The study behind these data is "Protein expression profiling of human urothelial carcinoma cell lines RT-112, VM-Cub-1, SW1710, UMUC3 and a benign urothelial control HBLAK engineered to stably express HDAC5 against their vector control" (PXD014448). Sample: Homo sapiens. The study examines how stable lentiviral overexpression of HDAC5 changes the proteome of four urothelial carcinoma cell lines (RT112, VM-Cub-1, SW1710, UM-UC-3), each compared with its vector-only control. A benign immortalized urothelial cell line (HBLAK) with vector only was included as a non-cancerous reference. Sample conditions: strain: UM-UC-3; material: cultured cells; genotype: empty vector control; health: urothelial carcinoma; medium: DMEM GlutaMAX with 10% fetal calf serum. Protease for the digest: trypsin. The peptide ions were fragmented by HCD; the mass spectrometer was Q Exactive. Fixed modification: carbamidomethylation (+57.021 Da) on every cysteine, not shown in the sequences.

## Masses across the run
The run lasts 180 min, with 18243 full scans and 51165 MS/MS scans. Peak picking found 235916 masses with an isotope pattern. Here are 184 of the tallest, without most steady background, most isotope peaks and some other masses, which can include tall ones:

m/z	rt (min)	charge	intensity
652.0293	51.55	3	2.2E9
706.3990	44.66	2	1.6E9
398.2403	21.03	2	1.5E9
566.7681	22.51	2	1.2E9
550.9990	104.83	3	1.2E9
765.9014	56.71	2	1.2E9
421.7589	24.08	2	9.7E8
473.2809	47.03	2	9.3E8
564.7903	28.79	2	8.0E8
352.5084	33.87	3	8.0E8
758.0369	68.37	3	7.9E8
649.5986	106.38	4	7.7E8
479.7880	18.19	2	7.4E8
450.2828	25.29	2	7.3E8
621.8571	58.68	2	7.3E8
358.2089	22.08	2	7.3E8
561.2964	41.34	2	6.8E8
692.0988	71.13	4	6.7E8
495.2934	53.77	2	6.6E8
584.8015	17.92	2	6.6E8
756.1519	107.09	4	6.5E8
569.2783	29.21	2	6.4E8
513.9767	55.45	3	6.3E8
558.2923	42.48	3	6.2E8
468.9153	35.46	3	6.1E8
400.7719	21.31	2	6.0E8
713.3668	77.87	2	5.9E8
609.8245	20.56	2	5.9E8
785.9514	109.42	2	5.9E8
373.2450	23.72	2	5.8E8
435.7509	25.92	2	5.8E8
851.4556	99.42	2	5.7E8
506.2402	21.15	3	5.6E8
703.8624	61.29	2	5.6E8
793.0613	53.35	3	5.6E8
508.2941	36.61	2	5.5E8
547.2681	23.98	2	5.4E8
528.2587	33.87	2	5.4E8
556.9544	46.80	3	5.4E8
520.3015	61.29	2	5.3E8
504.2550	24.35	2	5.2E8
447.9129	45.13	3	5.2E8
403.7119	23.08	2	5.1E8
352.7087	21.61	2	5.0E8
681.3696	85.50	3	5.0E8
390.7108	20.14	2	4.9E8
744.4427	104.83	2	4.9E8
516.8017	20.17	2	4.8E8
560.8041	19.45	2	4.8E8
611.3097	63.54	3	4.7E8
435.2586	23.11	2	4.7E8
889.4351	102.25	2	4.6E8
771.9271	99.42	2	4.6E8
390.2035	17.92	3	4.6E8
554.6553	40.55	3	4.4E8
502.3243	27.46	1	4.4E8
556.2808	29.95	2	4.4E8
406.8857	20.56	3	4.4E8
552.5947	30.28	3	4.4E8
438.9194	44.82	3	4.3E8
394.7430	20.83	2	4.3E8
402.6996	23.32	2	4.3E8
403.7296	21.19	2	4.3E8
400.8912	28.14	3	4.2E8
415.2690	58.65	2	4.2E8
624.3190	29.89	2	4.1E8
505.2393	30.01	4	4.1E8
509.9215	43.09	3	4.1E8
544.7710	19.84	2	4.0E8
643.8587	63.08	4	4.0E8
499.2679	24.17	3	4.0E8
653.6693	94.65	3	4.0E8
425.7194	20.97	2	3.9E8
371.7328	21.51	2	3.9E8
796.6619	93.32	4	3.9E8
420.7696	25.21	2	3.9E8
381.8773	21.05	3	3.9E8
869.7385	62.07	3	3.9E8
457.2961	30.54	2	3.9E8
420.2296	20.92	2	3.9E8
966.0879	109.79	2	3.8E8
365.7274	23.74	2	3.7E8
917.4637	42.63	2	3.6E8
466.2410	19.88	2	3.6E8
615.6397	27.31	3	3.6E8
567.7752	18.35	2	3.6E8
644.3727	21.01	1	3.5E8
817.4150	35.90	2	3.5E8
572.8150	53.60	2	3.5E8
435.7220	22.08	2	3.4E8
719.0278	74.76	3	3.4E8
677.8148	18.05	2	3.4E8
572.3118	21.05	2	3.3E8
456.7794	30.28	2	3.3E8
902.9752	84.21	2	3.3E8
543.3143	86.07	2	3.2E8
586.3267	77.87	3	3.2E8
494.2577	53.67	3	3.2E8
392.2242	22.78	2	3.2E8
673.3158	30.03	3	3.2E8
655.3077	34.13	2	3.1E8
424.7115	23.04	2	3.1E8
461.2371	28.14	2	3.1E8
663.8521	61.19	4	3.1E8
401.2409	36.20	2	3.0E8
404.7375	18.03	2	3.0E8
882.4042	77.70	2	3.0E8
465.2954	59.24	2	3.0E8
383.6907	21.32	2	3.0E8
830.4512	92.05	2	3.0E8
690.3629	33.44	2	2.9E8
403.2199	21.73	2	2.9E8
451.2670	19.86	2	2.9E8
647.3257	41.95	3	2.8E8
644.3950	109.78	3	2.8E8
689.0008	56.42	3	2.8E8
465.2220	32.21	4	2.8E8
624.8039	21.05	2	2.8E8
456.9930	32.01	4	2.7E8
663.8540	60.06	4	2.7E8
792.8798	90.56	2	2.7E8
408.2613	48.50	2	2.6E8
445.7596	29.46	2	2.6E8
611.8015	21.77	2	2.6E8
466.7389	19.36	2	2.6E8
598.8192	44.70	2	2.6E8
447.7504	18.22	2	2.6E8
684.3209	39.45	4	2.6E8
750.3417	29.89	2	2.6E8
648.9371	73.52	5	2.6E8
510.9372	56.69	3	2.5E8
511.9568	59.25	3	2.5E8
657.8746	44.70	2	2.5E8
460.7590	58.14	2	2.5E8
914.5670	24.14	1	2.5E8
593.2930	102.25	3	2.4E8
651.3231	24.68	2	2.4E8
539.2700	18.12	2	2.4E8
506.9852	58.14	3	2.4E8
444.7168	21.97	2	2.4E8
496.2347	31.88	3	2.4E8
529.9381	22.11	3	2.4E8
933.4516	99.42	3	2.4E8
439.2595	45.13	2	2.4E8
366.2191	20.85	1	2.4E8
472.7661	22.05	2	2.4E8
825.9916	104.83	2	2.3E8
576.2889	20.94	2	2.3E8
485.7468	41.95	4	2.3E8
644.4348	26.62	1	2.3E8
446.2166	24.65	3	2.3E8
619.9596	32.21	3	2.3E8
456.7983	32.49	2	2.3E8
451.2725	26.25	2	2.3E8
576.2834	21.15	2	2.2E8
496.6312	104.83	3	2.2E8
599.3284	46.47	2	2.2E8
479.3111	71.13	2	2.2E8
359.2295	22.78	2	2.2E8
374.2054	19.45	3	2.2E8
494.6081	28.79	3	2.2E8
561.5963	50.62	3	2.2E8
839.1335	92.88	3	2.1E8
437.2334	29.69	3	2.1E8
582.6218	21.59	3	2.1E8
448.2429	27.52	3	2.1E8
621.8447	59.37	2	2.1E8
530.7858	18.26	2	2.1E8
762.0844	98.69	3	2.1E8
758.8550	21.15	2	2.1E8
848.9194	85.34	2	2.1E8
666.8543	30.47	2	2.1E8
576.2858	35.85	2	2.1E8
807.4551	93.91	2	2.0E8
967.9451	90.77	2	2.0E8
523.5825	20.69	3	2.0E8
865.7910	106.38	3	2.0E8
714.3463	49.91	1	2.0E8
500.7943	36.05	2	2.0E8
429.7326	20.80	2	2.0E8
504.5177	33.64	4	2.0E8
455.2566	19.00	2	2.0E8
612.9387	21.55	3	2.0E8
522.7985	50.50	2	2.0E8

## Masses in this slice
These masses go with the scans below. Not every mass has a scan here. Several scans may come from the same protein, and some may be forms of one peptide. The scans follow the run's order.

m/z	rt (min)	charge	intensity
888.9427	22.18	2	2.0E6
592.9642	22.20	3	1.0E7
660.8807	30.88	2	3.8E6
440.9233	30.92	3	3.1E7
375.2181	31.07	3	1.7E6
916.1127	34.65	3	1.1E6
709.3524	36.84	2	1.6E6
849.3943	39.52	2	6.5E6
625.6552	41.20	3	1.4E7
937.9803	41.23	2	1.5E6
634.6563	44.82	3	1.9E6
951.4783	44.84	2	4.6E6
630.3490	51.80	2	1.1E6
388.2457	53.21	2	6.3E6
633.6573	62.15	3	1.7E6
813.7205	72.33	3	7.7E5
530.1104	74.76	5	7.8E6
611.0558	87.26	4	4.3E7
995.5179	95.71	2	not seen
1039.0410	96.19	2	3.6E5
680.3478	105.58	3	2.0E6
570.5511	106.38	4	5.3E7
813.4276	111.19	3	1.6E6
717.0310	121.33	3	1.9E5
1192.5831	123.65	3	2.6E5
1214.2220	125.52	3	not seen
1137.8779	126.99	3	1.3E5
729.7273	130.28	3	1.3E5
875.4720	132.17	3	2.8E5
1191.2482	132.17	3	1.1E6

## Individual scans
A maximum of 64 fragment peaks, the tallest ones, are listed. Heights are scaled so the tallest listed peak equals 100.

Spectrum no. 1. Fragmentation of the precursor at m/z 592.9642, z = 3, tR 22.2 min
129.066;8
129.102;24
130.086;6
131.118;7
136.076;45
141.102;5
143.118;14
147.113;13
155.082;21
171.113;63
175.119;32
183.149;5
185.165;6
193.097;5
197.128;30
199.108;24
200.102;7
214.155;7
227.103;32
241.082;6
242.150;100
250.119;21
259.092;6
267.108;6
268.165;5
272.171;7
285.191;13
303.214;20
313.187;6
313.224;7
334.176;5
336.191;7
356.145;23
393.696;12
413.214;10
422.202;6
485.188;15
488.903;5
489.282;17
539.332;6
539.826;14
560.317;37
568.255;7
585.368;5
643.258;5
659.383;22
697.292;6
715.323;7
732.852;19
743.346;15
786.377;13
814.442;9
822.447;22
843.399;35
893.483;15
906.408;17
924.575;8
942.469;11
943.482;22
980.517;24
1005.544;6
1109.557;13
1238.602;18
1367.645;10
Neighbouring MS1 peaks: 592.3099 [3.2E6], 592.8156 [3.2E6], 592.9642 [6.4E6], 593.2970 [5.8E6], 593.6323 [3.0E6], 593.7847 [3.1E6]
Best hit: LGAAPEEESAYVAGEKR
How sure: 0.99
Annotation:
mz,ion
129.07,int. GA
136.08,Imm-Y
143.12,a2
171.11,b2
175.12,y1
199.11,int. PE-CO
200.10,int. GAA
214.16,a3
227.10,int. PE
241.08,int. EE-H2O
242.15,b3
259.09,int. EE
285.19,a4
303.21,y2
313.19,b4
334.18,int. AYV
356.15,int. PEE
485.19,int. PEEE
489.28,y4
560.32,y5
643.26,int. PEEESA
659.38,y6
732.85,y13^2
822.45,y7
893.48,y8
980.52,y9
1109.56,y10
1238.60,y11
1367.65,y12

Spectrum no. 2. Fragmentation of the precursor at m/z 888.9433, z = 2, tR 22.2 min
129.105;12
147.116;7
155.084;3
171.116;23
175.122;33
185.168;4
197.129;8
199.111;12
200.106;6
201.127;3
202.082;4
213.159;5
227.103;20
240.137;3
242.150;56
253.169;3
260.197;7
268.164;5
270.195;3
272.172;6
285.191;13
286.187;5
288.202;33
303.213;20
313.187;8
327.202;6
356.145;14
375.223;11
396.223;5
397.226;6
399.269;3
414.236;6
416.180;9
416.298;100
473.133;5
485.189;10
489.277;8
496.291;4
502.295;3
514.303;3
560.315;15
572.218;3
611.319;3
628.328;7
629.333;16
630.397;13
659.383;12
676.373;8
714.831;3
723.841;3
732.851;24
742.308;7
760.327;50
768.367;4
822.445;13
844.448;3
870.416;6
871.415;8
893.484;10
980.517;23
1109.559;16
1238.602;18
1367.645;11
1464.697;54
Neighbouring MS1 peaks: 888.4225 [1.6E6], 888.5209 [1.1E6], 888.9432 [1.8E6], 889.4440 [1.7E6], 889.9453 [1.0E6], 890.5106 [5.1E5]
The same neutral mass as scan 1, at another charge and at about the same time. Shared peaks include scan 1's y6, y7, y8, y9, y10, y11, y12 and y13^2.
Best hit: LGAAPEEESAYVAGEKR
How sure: 0.99
Annotation:
mz,ion
227.10,int. PE
242.15,b3
285.19,a4
286.19,y2-NH3
303.21,y2
313.19,b4
356.15,int. PEE
485.19,int. PEEE
489.28,y4
560.32,y5
572.22,int. PEEES
659.38,y6
723.84,y13-H2O^2
732.85,y13^2
768.37,y14^2
822.45,y7
893.48,y8
980.52,y9
1109.56,y10
1238.60,y11
1367.65,y12
1464.70,y13

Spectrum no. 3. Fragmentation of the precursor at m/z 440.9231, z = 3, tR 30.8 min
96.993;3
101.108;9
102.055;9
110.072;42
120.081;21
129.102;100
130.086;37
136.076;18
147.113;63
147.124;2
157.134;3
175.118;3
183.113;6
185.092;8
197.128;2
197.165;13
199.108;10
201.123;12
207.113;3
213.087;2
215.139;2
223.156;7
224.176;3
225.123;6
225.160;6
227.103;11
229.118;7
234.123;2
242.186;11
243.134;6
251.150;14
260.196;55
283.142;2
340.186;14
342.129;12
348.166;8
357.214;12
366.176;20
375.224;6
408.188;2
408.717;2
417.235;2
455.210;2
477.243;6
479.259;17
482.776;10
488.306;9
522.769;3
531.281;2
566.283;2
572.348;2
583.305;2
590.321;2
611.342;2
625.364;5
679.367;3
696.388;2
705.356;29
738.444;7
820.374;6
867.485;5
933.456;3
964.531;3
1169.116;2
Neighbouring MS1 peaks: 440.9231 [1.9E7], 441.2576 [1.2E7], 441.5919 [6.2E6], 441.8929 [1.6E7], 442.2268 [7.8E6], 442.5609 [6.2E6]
Best hit: KLDPELHLDIK
How sure: 0.99
Annotation:
mz,ion
101.11,a1
102.06,Imm-E
110.07,Imm-H
129.10,y1-H2O
130.09,y1-NH3
147.11,y1
185.09,int. DP-CO
199.11,int. PE-CO
201.12,int. LD-CO
213.09,int. DP
215.14,int. EL-CO
223.16,int. LH-CO
224.18,b2-H2O
225.12,int. EL-H2O
225.16,b2-NH3
227.10,int. PE
229.12,int. LD
242.19,b2
243.13,int. EL
251.15,int. LH
260.20,y2
340.19,b3-NH3
342.13,int. DPE
357.21,b3
366.18,int. HLD
375.22,y3
408.72,b7-NH3^2
417.24,b7^2
455.21,int. LDPE
477.24,int. PELH
479.26,int. LHLD
482.78,y8^2
488.31,y4
522.77,b9-NH3^2
531.28,b9^2
566.28,b5-NH3
583.31,b5
625.36,y5
679.37,b6-NH3
696.39,b6
705.36,int. PELHLD
738.44,y6
867.49,y7
964.53,y8

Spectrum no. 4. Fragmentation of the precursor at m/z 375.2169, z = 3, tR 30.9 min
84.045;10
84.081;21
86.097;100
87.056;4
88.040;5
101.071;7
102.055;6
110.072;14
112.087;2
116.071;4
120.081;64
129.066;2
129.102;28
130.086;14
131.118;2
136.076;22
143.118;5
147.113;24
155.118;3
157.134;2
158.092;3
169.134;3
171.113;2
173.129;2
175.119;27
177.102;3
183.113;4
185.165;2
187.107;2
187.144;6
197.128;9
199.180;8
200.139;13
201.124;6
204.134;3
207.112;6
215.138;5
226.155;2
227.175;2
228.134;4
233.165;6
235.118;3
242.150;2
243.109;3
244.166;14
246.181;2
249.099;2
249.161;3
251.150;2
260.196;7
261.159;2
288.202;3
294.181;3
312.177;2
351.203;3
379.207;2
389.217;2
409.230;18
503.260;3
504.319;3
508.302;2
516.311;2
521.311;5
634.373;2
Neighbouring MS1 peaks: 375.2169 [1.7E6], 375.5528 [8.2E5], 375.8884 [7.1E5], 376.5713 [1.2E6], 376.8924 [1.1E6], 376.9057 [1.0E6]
Best hit: FLQNLVPHR
How sure: 0.99
Annotation:
mz,ion
84.05,Imm-Q-NH3
86.10,Imm-L/I
87.06,Imm-N
101.07,Imm-Q
110.07,Imm-H
112.09,Imm-R-NH3
120.08,Imm-F
158.09,y1-NH3
169.13,int. VP-CO
175.12,y1
197.13,int. VP
200.14,int. NL-CO
228.13,int. NL
233.17,a2
235.12,int. PH
242.15,int. LQ
243.11,int. QN
261.16,b2
312.18,y2
389.22,b3
409.23,y3
503.26,b4
508.30,y4

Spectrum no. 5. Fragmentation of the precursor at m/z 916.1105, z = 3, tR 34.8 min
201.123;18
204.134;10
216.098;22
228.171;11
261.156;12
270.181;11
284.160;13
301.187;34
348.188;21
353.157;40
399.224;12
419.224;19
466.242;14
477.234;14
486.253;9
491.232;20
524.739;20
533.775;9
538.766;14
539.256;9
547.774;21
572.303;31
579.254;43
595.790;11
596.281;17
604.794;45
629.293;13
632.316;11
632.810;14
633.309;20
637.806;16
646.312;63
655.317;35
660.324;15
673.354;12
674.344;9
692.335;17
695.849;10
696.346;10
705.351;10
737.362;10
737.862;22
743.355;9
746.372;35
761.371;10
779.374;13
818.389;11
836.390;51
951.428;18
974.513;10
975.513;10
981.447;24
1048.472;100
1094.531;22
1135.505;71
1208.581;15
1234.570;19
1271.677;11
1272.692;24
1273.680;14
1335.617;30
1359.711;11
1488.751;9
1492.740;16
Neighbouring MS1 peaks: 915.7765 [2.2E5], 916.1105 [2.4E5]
Best hit: EYSARVSVTTNTTDSVSDEEKVSGGK
How sure: 0.60
Annotation:
mz,ion
204.13,y2
261.16,y3
348.19,y4
486.25,int. EEKV
538.77,b10-H2O^2
539.26,b10-NH3^2
547.77,b10^2
595.79,b11-H2O^2
596.28,b11-NH3^2
604.79,b11^2
646.31,b12-H2O^2
655.32,b12^2
1094.53,b10
1208.58,b11
1234.57,b23-H2O^2

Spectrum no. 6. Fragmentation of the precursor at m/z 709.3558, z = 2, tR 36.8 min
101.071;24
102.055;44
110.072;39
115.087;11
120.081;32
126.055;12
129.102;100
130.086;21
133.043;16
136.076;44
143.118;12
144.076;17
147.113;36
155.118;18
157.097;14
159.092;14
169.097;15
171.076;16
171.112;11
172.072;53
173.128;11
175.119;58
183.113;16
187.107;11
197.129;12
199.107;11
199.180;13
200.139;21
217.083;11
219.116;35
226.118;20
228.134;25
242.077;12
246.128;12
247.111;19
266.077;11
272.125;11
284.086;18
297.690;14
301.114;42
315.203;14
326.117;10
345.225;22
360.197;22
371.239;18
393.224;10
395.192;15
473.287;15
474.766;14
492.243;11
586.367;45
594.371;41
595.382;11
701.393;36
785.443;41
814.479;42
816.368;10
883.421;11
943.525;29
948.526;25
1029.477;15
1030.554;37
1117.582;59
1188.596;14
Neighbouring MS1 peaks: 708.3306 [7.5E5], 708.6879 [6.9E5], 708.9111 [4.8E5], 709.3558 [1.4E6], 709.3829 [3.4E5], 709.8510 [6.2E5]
Best hit: NGESSELDLQGIR
How sure: 0.90
Annotation:
mz,ion
101.07,Imm-Q
102.06,Imm-E
144.08,a2
172.07,b2
175.12,y1
284.09,b3-NH3
301.11,b3
345.23,y3
473.29,y4
586.37,y5
701.39,y6
814.48,y7
943.53,y8
1030.55,y9
1117.58,y10

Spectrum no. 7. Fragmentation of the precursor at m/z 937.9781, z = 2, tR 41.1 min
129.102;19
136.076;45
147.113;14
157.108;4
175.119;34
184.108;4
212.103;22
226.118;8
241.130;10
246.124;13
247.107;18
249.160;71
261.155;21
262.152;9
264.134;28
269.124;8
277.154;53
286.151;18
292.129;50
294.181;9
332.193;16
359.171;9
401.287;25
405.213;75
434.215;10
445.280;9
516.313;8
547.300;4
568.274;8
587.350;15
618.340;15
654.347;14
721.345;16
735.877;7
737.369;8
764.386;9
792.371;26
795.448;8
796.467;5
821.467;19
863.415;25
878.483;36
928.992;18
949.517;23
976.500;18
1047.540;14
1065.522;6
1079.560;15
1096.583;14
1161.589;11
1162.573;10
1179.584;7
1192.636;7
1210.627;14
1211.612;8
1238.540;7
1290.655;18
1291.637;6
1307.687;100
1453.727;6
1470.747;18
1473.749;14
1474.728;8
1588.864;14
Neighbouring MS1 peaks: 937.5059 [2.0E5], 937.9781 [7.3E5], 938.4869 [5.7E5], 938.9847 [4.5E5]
Best hit: LYQYPNFAGPHAALANK
How sure: 0.99
Annotation:
mz,ion
129.10,y1-H2O
136.08,Imm-Y
147.11,y1
184.11,int. PN-CO
212.10,int. PN
226.12,int. AGP
249.16,a2
261.16,y2
264.13,int. YQ-CO
277.15,b2
292.13,int. YQ
332.19,y3
359.17,int. PNF
405.21,b3
445.28,y4
516.31,y5
568.27,b4
587.35,y6
654.35,y13^2
735.88,y14^2
821.47,y8
878.48,y9
949.52,y10
1079.56,y11-NH3
1096.58,y11
1210.63,y12
1290.66,y13-NH3
1307.69,y13
1453.73,y14-NH3
1470.75,y14

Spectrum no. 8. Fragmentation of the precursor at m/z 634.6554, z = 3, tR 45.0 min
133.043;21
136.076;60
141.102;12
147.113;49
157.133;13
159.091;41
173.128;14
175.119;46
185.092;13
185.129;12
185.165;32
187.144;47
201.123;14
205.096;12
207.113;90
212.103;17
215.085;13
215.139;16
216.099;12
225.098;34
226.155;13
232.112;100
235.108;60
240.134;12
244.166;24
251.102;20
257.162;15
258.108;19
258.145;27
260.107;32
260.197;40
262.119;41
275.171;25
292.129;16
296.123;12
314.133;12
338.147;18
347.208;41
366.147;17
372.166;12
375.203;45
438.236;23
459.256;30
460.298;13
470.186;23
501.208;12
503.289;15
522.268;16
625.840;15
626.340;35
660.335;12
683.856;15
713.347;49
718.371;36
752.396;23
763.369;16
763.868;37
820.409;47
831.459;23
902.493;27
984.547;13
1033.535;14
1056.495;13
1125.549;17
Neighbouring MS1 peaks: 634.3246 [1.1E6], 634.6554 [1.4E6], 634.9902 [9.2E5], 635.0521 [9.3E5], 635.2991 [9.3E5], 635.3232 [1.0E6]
Best hit: TITYQAVPSEVPNEEPK
How sure: 0.90
Annotation:
mz,ion
136.08,Imm-Y
147.11,y1
187.14,a2
215.14,b2
226.16,y2-H2O
244.17,y2
660.34,b6-H2O
713.35,y6
1125.55,y10

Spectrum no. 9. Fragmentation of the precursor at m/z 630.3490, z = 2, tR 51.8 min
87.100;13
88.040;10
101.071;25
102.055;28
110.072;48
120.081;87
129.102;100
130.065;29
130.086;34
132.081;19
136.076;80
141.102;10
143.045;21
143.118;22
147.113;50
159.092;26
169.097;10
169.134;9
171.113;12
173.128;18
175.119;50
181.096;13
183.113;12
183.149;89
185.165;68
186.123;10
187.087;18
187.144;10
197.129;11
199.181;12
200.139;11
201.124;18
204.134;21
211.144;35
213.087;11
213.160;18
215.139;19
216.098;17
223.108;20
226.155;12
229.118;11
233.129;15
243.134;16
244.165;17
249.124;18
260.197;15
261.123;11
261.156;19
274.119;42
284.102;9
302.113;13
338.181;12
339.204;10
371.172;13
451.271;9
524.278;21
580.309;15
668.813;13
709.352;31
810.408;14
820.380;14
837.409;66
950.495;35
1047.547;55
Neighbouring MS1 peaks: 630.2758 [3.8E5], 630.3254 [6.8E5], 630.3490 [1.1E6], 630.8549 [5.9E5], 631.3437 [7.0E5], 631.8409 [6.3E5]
Best hit: LVPLQEEIYR
How sure: 0.90
Annotation:
mz,ion
101.07,Imm-Q
102.06,Imm-E
136.08,Imm-Y
175.12,y1
185.17,a2
213.16,b2
338.18,y2
339.20,int. PLQ
451.27,y3
524.28,y8^2
580.31,y4
709.35,y5
820.38,y6-NH3
837.41,y6
950.50,y7
1047.55,y8

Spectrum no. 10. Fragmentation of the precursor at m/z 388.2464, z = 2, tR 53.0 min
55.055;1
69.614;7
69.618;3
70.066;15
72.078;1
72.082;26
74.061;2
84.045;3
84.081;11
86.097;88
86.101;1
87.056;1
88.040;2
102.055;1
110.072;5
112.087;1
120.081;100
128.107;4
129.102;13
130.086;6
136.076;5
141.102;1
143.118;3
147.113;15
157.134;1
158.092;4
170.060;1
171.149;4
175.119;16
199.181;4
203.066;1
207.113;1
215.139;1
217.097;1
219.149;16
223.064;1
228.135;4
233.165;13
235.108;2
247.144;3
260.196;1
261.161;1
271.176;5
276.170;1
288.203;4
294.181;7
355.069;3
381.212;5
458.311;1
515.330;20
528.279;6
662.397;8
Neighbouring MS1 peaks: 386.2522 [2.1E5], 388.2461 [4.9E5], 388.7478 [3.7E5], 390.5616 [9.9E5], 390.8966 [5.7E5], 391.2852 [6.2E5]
Best hit: LFGGLLR
How sure: 0.99
Annotation:
mz,ion
86.10,Imm-L/I
112.09,Imm-R-NH3
120.08,Imm-F
158.09,y1-NH3
175.12,y1
228.14,int. GGL
233.17,a2
261.16,b2
271.18,y2-NH3
288.20,y2
458.31,y4
515.33,y5
662.40,y6

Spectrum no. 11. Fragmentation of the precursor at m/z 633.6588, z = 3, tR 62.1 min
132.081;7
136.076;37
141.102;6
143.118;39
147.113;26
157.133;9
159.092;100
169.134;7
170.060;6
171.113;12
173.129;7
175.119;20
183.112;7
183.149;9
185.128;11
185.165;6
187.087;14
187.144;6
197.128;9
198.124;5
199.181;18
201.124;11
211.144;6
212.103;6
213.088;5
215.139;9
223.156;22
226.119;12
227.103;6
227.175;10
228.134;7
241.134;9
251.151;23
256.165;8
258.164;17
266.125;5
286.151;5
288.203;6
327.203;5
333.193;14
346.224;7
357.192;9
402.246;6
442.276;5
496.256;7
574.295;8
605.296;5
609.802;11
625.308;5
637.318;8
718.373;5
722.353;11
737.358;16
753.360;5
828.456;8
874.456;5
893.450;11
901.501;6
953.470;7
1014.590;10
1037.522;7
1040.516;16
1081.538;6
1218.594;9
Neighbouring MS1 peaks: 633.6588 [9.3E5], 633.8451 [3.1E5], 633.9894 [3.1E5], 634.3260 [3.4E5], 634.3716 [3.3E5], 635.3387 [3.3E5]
Best hit: GLWVPQHQSIQEYWK
How sure: 0.99
Annotation:
mz,ion
136.08,Imm-Y
143.12,a2
147.11,y1
159.09,Imm-W
169.13,int. VP-CO
171.11,b2
173.13,int. SI-CO
183.11,int. SI-H2O
197.13,int. VP
198.12,int. PQ-CO
201.12,int. SI
226.12,int. PQ
266.13,int. QH
333.19,y2
357.19,b3
496.26,y3
609.80,y9^2
625.31,y4
722.35,y11^2
753.36,y5
953.47,y7
1081.54,y8
1218.59,y9

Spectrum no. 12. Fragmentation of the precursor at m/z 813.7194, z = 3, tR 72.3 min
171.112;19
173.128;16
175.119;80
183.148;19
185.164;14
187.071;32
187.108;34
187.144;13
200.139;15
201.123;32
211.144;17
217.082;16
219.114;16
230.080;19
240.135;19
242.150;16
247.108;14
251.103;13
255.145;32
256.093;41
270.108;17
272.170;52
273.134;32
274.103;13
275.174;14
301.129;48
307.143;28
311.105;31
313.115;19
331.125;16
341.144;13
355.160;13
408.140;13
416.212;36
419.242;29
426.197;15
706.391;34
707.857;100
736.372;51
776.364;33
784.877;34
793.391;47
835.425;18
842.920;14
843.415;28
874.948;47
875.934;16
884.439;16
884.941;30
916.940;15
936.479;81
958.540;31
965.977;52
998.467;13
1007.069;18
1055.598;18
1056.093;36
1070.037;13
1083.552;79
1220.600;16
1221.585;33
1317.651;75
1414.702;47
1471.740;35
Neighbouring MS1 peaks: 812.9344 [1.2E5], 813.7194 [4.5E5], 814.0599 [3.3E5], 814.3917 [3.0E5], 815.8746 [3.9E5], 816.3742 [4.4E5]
Best hit: GSEGLYM[Oxidation]VN[Deamidated]GPPHFTESTVFPR
How sure: 0.65
Other candidates: GSEGLYM[Oxidation]VNGPPHFTESTVFPR at M+1 (0.05)
Annotation under the best match:
mz,ion
171.11,int. GL
173.13,int. TV-CO
175.12,y1
187.07,int. EG
201.12,int. TV
217.08,int. SE
255.15,y2-NH3
256.09,b3-H2O
270.11,int. N[Deamidated]GP
272.17,y2
274.10,b3
311.11,int. YM[Oxidation]
313.12,b4-H2O
331.13,b4
419.24,y3
426.20,b5-H2O
706.39,y6
707.86,y12^2
736.37,y13^2
784.88,y14-H2O^2
835.43,y7
843.42,y15^2
884.94,y16-CH4SO^2
916.94,y16^2
936.48,y8
998.47,y17^2
1083.55,y9
1220.60,y10
1317.65,y11
1414.70,y12
1471.74,y13

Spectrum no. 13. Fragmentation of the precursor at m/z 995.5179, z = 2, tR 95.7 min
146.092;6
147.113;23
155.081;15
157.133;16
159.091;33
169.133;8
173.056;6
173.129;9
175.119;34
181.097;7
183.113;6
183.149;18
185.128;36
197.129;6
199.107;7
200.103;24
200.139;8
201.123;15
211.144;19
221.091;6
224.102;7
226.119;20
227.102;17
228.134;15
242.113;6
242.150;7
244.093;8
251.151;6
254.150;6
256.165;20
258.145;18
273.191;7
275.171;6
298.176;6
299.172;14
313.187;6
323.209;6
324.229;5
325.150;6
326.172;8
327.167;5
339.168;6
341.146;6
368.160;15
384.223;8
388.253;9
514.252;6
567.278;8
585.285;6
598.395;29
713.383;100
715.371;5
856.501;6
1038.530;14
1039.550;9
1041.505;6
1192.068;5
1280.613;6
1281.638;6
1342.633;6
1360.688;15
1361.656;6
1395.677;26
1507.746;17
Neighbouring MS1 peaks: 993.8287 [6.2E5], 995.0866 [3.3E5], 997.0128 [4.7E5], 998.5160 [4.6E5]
Best hit: ALAQVFCEESGLSPLLQK
How sure: 0.99
Annotation:
mz,ion
147.11,y1
157.13,a2
185.13,b2
256.17,b3
258.15,y2-NH3
275.17,y2
298.18,int. LSP
299.17,int. AQV
313.19,int. LAQ
324.23,int. PLL
384.22,b4
388.25,y3
598.40,y5
1360.69,y12
1507.75,y13

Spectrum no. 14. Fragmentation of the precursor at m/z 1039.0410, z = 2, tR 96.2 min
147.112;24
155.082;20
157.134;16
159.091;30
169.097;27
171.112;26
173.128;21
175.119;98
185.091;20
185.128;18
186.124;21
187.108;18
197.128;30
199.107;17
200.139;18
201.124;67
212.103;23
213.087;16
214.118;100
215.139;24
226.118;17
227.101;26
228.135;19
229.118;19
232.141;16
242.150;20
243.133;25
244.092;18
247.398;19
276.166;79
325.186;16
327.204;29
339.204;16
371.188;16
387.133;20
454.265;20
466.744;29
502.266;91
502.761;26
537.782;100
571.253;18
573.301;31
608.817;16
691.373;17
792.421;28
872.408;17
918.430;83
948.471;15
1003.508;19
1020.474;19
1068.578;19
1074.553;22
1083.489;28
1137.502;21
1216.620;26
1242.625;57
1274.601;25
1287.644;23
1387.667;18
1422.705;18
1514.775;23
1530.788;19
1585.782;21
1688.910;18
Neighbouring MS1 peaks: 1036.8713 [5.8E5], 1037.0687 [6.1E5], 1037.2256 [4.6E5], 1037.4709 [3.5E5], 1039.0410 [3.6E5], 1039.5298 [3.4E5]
Best hit: not identified

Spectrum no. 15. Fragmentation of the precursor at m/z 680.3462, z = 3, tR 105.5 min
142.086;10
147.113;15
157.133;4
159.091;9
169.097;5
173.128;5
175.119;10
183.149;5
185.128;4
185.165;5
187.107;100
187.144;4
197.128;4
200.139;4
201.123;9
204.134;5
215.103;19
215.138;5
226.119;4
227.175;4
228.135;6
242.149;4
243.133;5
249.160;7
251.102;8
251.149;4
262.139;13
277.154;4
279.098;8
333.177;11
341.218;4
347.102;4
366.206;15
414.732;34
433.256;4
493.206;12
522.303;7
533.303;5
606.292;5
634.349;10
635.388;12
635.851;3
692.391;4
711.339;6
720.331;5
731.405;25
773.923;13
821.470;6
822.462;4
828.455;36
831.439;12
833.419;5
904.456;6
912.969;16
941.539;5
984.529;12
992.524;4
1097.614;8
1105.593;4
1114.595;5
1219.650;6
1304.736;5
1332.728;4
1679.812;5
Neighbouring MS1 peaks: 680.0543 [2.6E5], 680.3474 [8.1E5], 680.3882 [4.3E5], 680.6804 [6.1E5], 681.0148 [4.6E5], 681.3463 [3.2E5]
Best hit: DVYDYLRPIALNLCADK
How sure: 0.99
Annotation:
mz,ion
147.11,y1
157.13,int. IA-CO
185.13,int. IA
187.11,a2
200.14,int. LN-CO
215.10,b2
228.14,int. LN
249.16,int. YL-CO
251.10,int. YD-CO
262.14,y2
277.15,int. YL
279.10,int. YD
333.18,y3
341.22,int. LNL
347.10,int. CAD
433.26,int. YLR
493.21,y4
606.29,y5
635.85,y11^2
692.39,y12^2
720.33,y6
773.92,b13^2
831.44,y14^2
833.42,y7
904.46,y8
912.97,y15^2
1114.60,y10

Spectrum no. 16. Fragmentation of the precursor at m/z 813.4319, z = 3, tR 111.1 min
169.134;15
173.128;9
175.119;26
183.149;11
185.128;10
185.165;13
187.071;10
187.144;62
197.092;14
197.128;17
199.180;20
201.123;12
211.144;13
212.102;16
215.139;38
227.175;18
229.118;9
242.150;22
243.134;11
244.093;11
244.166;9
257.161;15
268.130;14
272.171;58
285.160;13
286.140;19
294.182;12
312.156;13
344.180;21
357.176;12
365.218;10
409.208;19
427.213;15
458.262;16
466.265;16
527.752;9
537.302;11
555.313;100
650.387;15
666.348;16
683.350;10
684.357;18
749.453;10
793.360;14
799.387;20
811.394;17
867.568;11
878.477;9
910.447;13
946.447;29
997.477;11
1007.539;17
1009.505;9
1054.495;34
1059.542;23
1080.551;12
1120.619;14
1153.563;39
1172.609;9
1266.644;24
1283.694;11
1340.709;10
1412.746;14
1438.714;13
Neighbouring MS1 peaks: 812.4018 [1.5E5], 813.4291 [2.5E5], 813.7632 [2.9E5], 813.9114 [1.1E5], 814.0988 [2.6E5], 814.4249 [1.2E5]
Best hit: FHGILDQGEGVLIIFDEPPVDK
How sure: 0.90
Annotation:
mz,ion
244.09,int. GEG
268.13,int. EGV-H2O
286.14,int. EGV
294.18,int. PPV
312.16,int. PVD
344.18,y3-NH3
357.18,int. LDQ
409.21,int. PPVD
458.26,y4
527.75,b10^2
537.30,y5-H2O
555.31,y5
666.35,y6-H2O
683.35,b6
684.36,y6
799.39,y7
811.39,b7
878.48,y16^2
946.45,y8
997.48,b9
1054.50,b10
1059.54,y9
1080.55,b20-NH3^2
1153.56,b11
1172.61,y10
1266.64,b12

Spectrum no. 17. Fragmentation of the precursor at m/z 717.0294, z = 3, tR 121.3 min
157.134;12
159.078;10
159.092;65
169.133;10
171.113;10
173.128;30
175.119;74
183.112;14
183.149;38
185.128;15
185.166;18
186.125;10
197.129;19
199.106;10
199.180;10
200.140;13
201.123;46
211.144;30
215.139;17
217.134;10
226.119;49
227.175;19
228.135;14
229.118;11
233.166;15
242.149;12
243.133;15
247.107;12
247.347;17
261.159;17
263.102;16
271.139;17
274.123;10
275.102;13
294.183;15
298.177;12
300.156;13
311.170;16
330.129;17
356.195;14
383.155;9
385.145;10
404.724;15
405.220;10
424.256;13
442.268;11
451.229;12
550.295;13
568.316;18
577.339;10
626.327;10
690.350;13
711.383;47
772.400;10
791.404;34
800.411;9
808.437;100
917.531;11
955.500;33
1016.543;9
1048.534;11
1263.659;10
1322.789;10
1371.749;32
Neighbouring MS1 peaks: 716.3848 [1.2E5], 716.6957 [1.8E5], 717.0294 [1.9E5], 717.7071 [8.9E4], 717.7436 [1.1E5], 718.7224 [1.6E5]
Best hit: ICWGLGIEYTFPPLYYR at M+1
How sure: 0.90
Annotation:
mz,ion
159.09,Imm-W
175.12,y1
228.14,int. GLG
274.12,b2
300.16,int. GIE
356.20,y5^2
404.72,y6^2
711.38,y5
791.40,y6-NH3
800.41,b7
808.44,y6
955.50,y7

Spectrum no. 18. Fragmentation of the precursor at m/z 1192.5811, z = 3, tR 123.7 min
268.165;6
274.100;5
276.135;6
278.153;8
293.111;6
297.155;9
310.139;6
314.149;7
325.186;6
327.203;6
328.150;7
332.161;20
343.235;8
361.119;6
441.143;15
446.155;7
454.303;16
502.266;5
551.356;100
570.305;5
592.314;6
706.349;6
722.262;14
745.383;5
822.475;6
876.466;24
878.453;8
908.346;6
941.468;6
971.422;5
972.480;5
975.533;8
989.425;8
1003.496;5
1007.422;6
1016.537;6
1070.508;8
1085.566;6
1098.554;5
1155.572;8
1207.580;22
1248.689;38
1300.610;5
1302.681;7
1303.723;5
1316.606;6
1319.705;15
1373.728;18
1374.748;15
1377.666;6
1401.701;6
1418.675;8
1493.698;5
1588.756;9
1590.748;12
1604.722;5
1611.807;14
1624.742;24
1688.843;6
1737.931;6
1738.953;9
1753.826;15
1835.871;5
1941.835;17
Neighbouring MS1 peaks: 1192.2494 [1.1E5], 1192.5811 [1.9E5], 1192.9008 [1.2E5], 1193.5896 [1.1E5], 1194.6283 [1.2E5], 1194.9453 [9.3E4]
Best hit: DSDQFEWVTIEQSGELVYEAPETVAAEPPPIK at M+1
How sure: 0.90
Annotation:
mz,ion
310.14,int. PET-H2O
328.15,int. PET
446.16,b4
454.30,y4
551.36,y5
722.26,b6
822.48,y8
908.35,b7
1007.42,b8
1248.69,y12
1302.68,y13-NH3
1319.71,y13
1611.81,y15

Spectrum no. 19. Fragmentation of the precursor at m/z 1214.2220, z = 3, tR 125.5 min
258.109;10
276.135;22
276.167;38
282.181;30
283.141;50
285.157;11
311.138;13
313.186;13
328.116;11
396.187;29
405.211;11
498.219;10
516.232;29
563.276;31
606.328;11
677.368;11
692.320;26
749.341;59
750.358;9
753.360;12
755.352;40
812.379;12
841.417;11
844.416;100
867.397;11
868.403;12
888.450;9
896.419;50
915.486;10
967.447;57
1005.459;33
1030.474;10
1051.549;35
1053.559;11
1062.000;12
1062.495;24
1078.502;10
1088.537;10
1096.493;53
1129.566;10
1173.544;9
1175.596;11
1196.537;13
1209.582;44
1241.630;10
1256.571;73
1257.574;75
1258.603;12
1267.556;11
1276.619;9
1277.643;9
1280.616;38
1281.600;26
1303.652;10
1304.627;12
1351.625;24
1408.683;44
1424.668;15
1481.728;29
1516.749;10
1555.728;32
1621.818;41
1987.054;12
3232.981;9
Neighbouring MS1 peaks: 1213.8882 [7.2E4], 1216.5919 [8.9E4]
Best hit: ALSDEPAAGGPEEEAEDETLAFGAALEAFGESAETR at M+3
How sure: 0.90
Annotation:
mz,ion
276.14,int. AFG
276.17,y2
283.14,int. AGGP
313.19,int. GAAL
405.21,y3
498.22,b5-H2O
516.23,b5
563.28,y5
692.32,y6
749.34,y7
755.35,b8
812.38,b9
896.42,y8
967.45,y9
1096.49,y10
1209.58,y11
1280.62,y12
1351.63,y13
1408.68,y14
1555.73,y15

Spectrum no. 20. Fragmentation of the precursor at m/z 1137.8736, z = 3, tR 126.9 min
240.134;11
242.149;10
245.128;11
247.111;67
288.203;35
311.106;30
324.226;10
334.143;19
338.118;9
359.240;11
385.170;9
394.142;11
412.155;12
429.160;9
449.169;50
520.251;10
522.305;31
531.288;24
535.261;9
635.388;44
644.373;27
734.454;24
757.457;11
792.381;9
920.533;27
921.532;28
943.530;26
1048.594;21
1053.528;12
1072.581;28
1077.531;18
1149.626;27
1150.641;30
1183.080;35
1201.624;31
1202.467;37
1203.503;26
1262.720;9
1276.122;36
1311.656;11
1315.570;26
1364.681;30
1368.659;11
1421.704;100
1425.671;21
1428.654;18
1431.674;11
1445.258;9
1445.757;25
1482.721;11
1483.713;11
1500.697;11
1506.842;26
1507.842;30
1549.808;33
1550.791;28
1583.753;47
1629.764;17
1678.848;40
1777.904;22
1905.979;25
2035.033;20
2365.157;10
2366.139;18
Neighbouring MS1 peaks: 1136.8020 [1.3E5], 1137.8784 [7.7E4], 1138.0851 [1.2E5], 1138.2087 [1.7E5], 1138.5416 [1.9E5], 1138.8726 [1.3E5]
Best hit: M[Oxidation]VSDINNAWGCLEQVEKGYEEWLLNEIR
How sure: 0.99
Annotation:
mz,ion
247.11,b2
288.20,y2
334.14,b3
385.17,b4-CH4SO
449.17,b4
531.29,y4
644.37,y5
757.46,y6
943.53,y7
1072.58,y8
1183.08,y19^2
1201.62,y9
1276.12,y20^2
1364.68,y10
1368.66,y22^2
1421.70,y11
1425.67,y23^2
1549.81,y12
1678.85,y13
1777.90,y14
1905.98,y15
2035.03,y16
2365.16,y19

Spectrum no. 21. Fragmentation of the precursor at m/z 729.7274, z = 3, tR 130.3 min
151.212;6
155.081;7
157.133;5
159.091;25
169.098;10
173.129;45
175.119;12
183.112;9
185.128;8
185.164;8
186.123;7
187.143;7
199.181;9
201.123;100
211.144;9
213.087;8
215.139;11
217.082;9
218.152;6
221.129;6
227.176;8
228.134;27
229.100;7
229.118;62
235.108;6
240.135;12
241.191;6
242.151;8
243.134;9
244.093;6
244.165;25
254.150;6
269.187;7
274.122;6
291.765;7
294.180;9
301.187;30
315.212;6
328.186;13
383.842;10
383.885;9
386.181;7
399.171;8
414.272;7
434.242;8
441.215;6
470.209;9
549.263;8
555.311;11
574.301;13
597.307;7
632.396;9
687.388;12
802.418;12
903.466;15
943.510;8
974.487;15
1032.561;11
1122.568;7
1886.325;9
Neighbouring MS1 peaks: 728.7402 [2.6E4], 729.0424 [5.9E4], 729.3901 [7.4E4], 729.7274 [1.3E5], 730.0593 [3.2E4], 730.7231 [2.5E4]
Best hit: DLVQVWSLATVATDLCLGPK at M+1
How sure: 0.99
Annotation:
mz,ion
155.08,int. GP
157.13,int. LA-CO
159.09,Imm-W
185.13,int. LA
201.12,a2
217.08,int. TD
228.13,int. VQ
229.12,b2
244.17,y2
274.12,int. LC
301.19,y3
328.19,b3
414.27,y4
555.31,b5
574.30,y5
687.39,y6
802.42,y7
903.47,y8
974.49,y9

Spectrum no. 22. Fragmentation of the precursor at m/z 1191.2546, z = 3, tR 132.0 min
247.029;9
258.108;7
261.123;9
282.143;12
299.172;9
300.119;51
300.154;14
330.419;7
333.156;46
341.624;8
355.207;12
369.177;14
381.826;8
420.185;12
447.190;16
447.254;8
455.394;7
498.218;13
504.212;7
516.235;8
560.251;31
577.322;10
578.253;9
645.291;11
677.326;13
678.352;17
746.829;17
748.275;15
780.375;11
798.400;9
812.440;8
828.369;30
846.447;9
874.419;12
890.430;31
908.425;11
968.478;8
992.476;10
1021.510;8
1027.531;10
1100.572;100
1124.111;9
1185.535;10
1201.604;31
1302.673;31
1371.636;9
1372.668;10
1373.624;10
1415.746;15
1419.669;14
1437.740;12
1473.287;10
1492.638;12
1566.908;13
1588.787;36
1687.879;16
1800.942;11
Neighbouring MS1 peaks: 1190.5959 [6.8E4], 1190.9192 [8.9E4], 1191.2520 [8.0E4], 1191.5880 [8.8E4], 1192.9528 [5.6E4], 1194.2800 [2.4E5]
Best hit: DSYPRPDQPCYLYVIGMVLTTPLPDELNFR at M+2
How sure: 0.90
Annotation:
mz,ion
282.14,int. TTP-H2O
300.15,int. TTP
678.35,y5
746.83,b12^2
828.37,b13^2
890.43,y7
1100.57,y9
1201.60,y10
1302.67,y11
1415.75,y12
1492.64,b12

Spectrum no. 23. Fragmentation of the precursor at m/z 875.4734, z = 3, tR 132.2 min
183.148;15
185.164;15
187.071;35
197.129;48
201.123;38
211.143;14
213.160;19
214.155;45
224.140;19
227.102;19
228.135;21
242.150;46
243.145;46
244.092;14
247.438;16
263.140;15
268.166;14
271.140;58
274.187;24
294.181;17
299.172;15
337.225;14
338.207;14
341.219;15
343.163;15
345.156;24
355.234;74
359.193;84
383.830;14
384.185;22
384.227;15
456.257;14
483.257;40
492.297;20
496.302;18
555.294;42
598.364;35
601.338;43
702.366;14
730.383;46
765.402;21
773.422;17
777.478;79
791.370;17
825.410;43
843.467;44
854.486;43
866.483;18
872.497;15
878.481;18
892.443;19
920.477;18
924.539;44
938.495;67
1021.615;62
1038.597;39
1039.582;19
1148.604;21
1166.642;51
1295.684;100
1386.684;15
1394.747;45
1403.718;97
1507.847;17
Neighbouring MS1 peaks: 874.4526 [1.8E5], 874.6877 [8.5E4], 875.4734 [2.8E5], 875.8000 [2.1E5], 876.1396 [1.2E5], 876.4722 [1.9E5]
Best hit: [Acetyl]-INNVIDNLIVAPGTFEVQIEEVR
How sure: 0.35
Annotation:
mz,ion
242.15,a2
268.17,int. VAP
274.19,y2
341.22,int. NLI
343.16,int. IDN
384.19,b3
483.26,b4
702.37,y12^2
773.42,y6
825.41,b7
854.49,y7-H2O
872.50,y7
920.48,b8-H2O
938.50,b8
1148.60,y9
1386.68,y12-NH3
1403.72,y12

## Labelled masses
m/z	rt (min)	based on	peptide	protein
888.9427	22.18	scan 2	LGAAPEEESAYVAGEKR	NSFL1C
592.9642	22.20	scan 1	LGAAPEEESAYVAGEKR	NSFL1C
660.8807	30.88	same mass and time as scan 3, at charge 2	KLDPELHLDIK	ILF2
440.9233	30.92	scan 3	KLDPELHLDIK	ILF2
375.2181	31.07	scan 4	FLQNLVPHR	FANCI
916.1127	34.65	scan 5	EYSARVSVTTNTTDSVSDEEKVSGGK (uncertain)	BIRC6, if the peptide is right
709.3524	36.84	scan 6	NGESSELDLQGIR	CNPY2
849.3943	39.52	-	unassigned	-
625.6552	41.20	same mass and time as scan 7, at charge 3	LYQYPNFAGPHAALANK	EIF2A
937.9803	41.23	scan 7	LYQYPNFAGPHAALANK	EIF2A
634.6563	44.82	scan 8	TITYQAVPSEVPNEEPK	EIF2A
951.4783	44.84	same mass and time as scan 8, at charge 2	TITYQAVPSEVPNEEPK	EIF2A
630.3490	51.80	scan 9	LVPLQEEIYR	ERCC6L
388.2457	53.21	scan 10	LFGGLLR	CRTAP
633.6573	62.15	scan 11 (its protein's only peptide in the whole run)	GLWVPQHQSIQEYWK	MICU2 (rests on one peptide)
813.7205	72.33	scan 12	GSEGLYM[Oxidation]VN[Deamidated]GPPHFTESTVFPR (uncertain)	EIF2A, if the peptide is right
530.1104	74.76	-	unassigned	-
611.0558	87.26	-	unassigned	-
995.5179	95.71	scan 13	ALAQVFCEESGLSPLLQK	SCFD2
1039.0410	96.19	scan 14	unassigned	-
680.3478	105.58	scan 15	DVYDYLRPIALNLCADK	PPP4R1
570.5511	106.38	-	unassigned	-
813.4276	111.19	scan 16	FHGILDQGEGVLIIFDEPPVDK	PSMD11
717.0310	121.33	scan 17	ICWGLGIEYTFPPLYYR at M+1	MRPS15
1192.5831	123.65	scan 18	DSDQFEWVTIEQSGELVYEAPETVAAEPPPIK at M+1	BIRC6
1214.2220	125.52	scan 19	ALSDEPAAGGPEEEAEDETLAFGAALEAFGESAETR at M+3	TBCD
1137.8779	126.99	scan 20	M[Oxidation]VSDINNAWGCLEQVEKGYEEWLLNEIR	ACTN1
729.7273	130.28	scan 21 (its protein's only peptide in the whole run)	DLVQVWSLATVATDLCLGPK at M+1	WDR59 (rests on one peptide)
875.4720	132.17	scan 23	[Acetyl]-INNVIDNLIVAPGTFEVQIEEVR (only a guess)	ILF2, if the peptide is right
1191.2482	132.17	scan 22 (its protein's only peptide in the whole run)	DSYPRPDQPCYLYVIGMVLTTPLPDELNFR at M+2	DICER1 (rests on one peptide)

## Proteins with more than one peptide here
- Scans 7 and 8: 2 peptides of Eukaryotic translation initiation factor 2A (EIF2A, Q9BY44). These scans cover residues 200-216 and 425-441 of its 585 residues. Scan 12 may belong here too.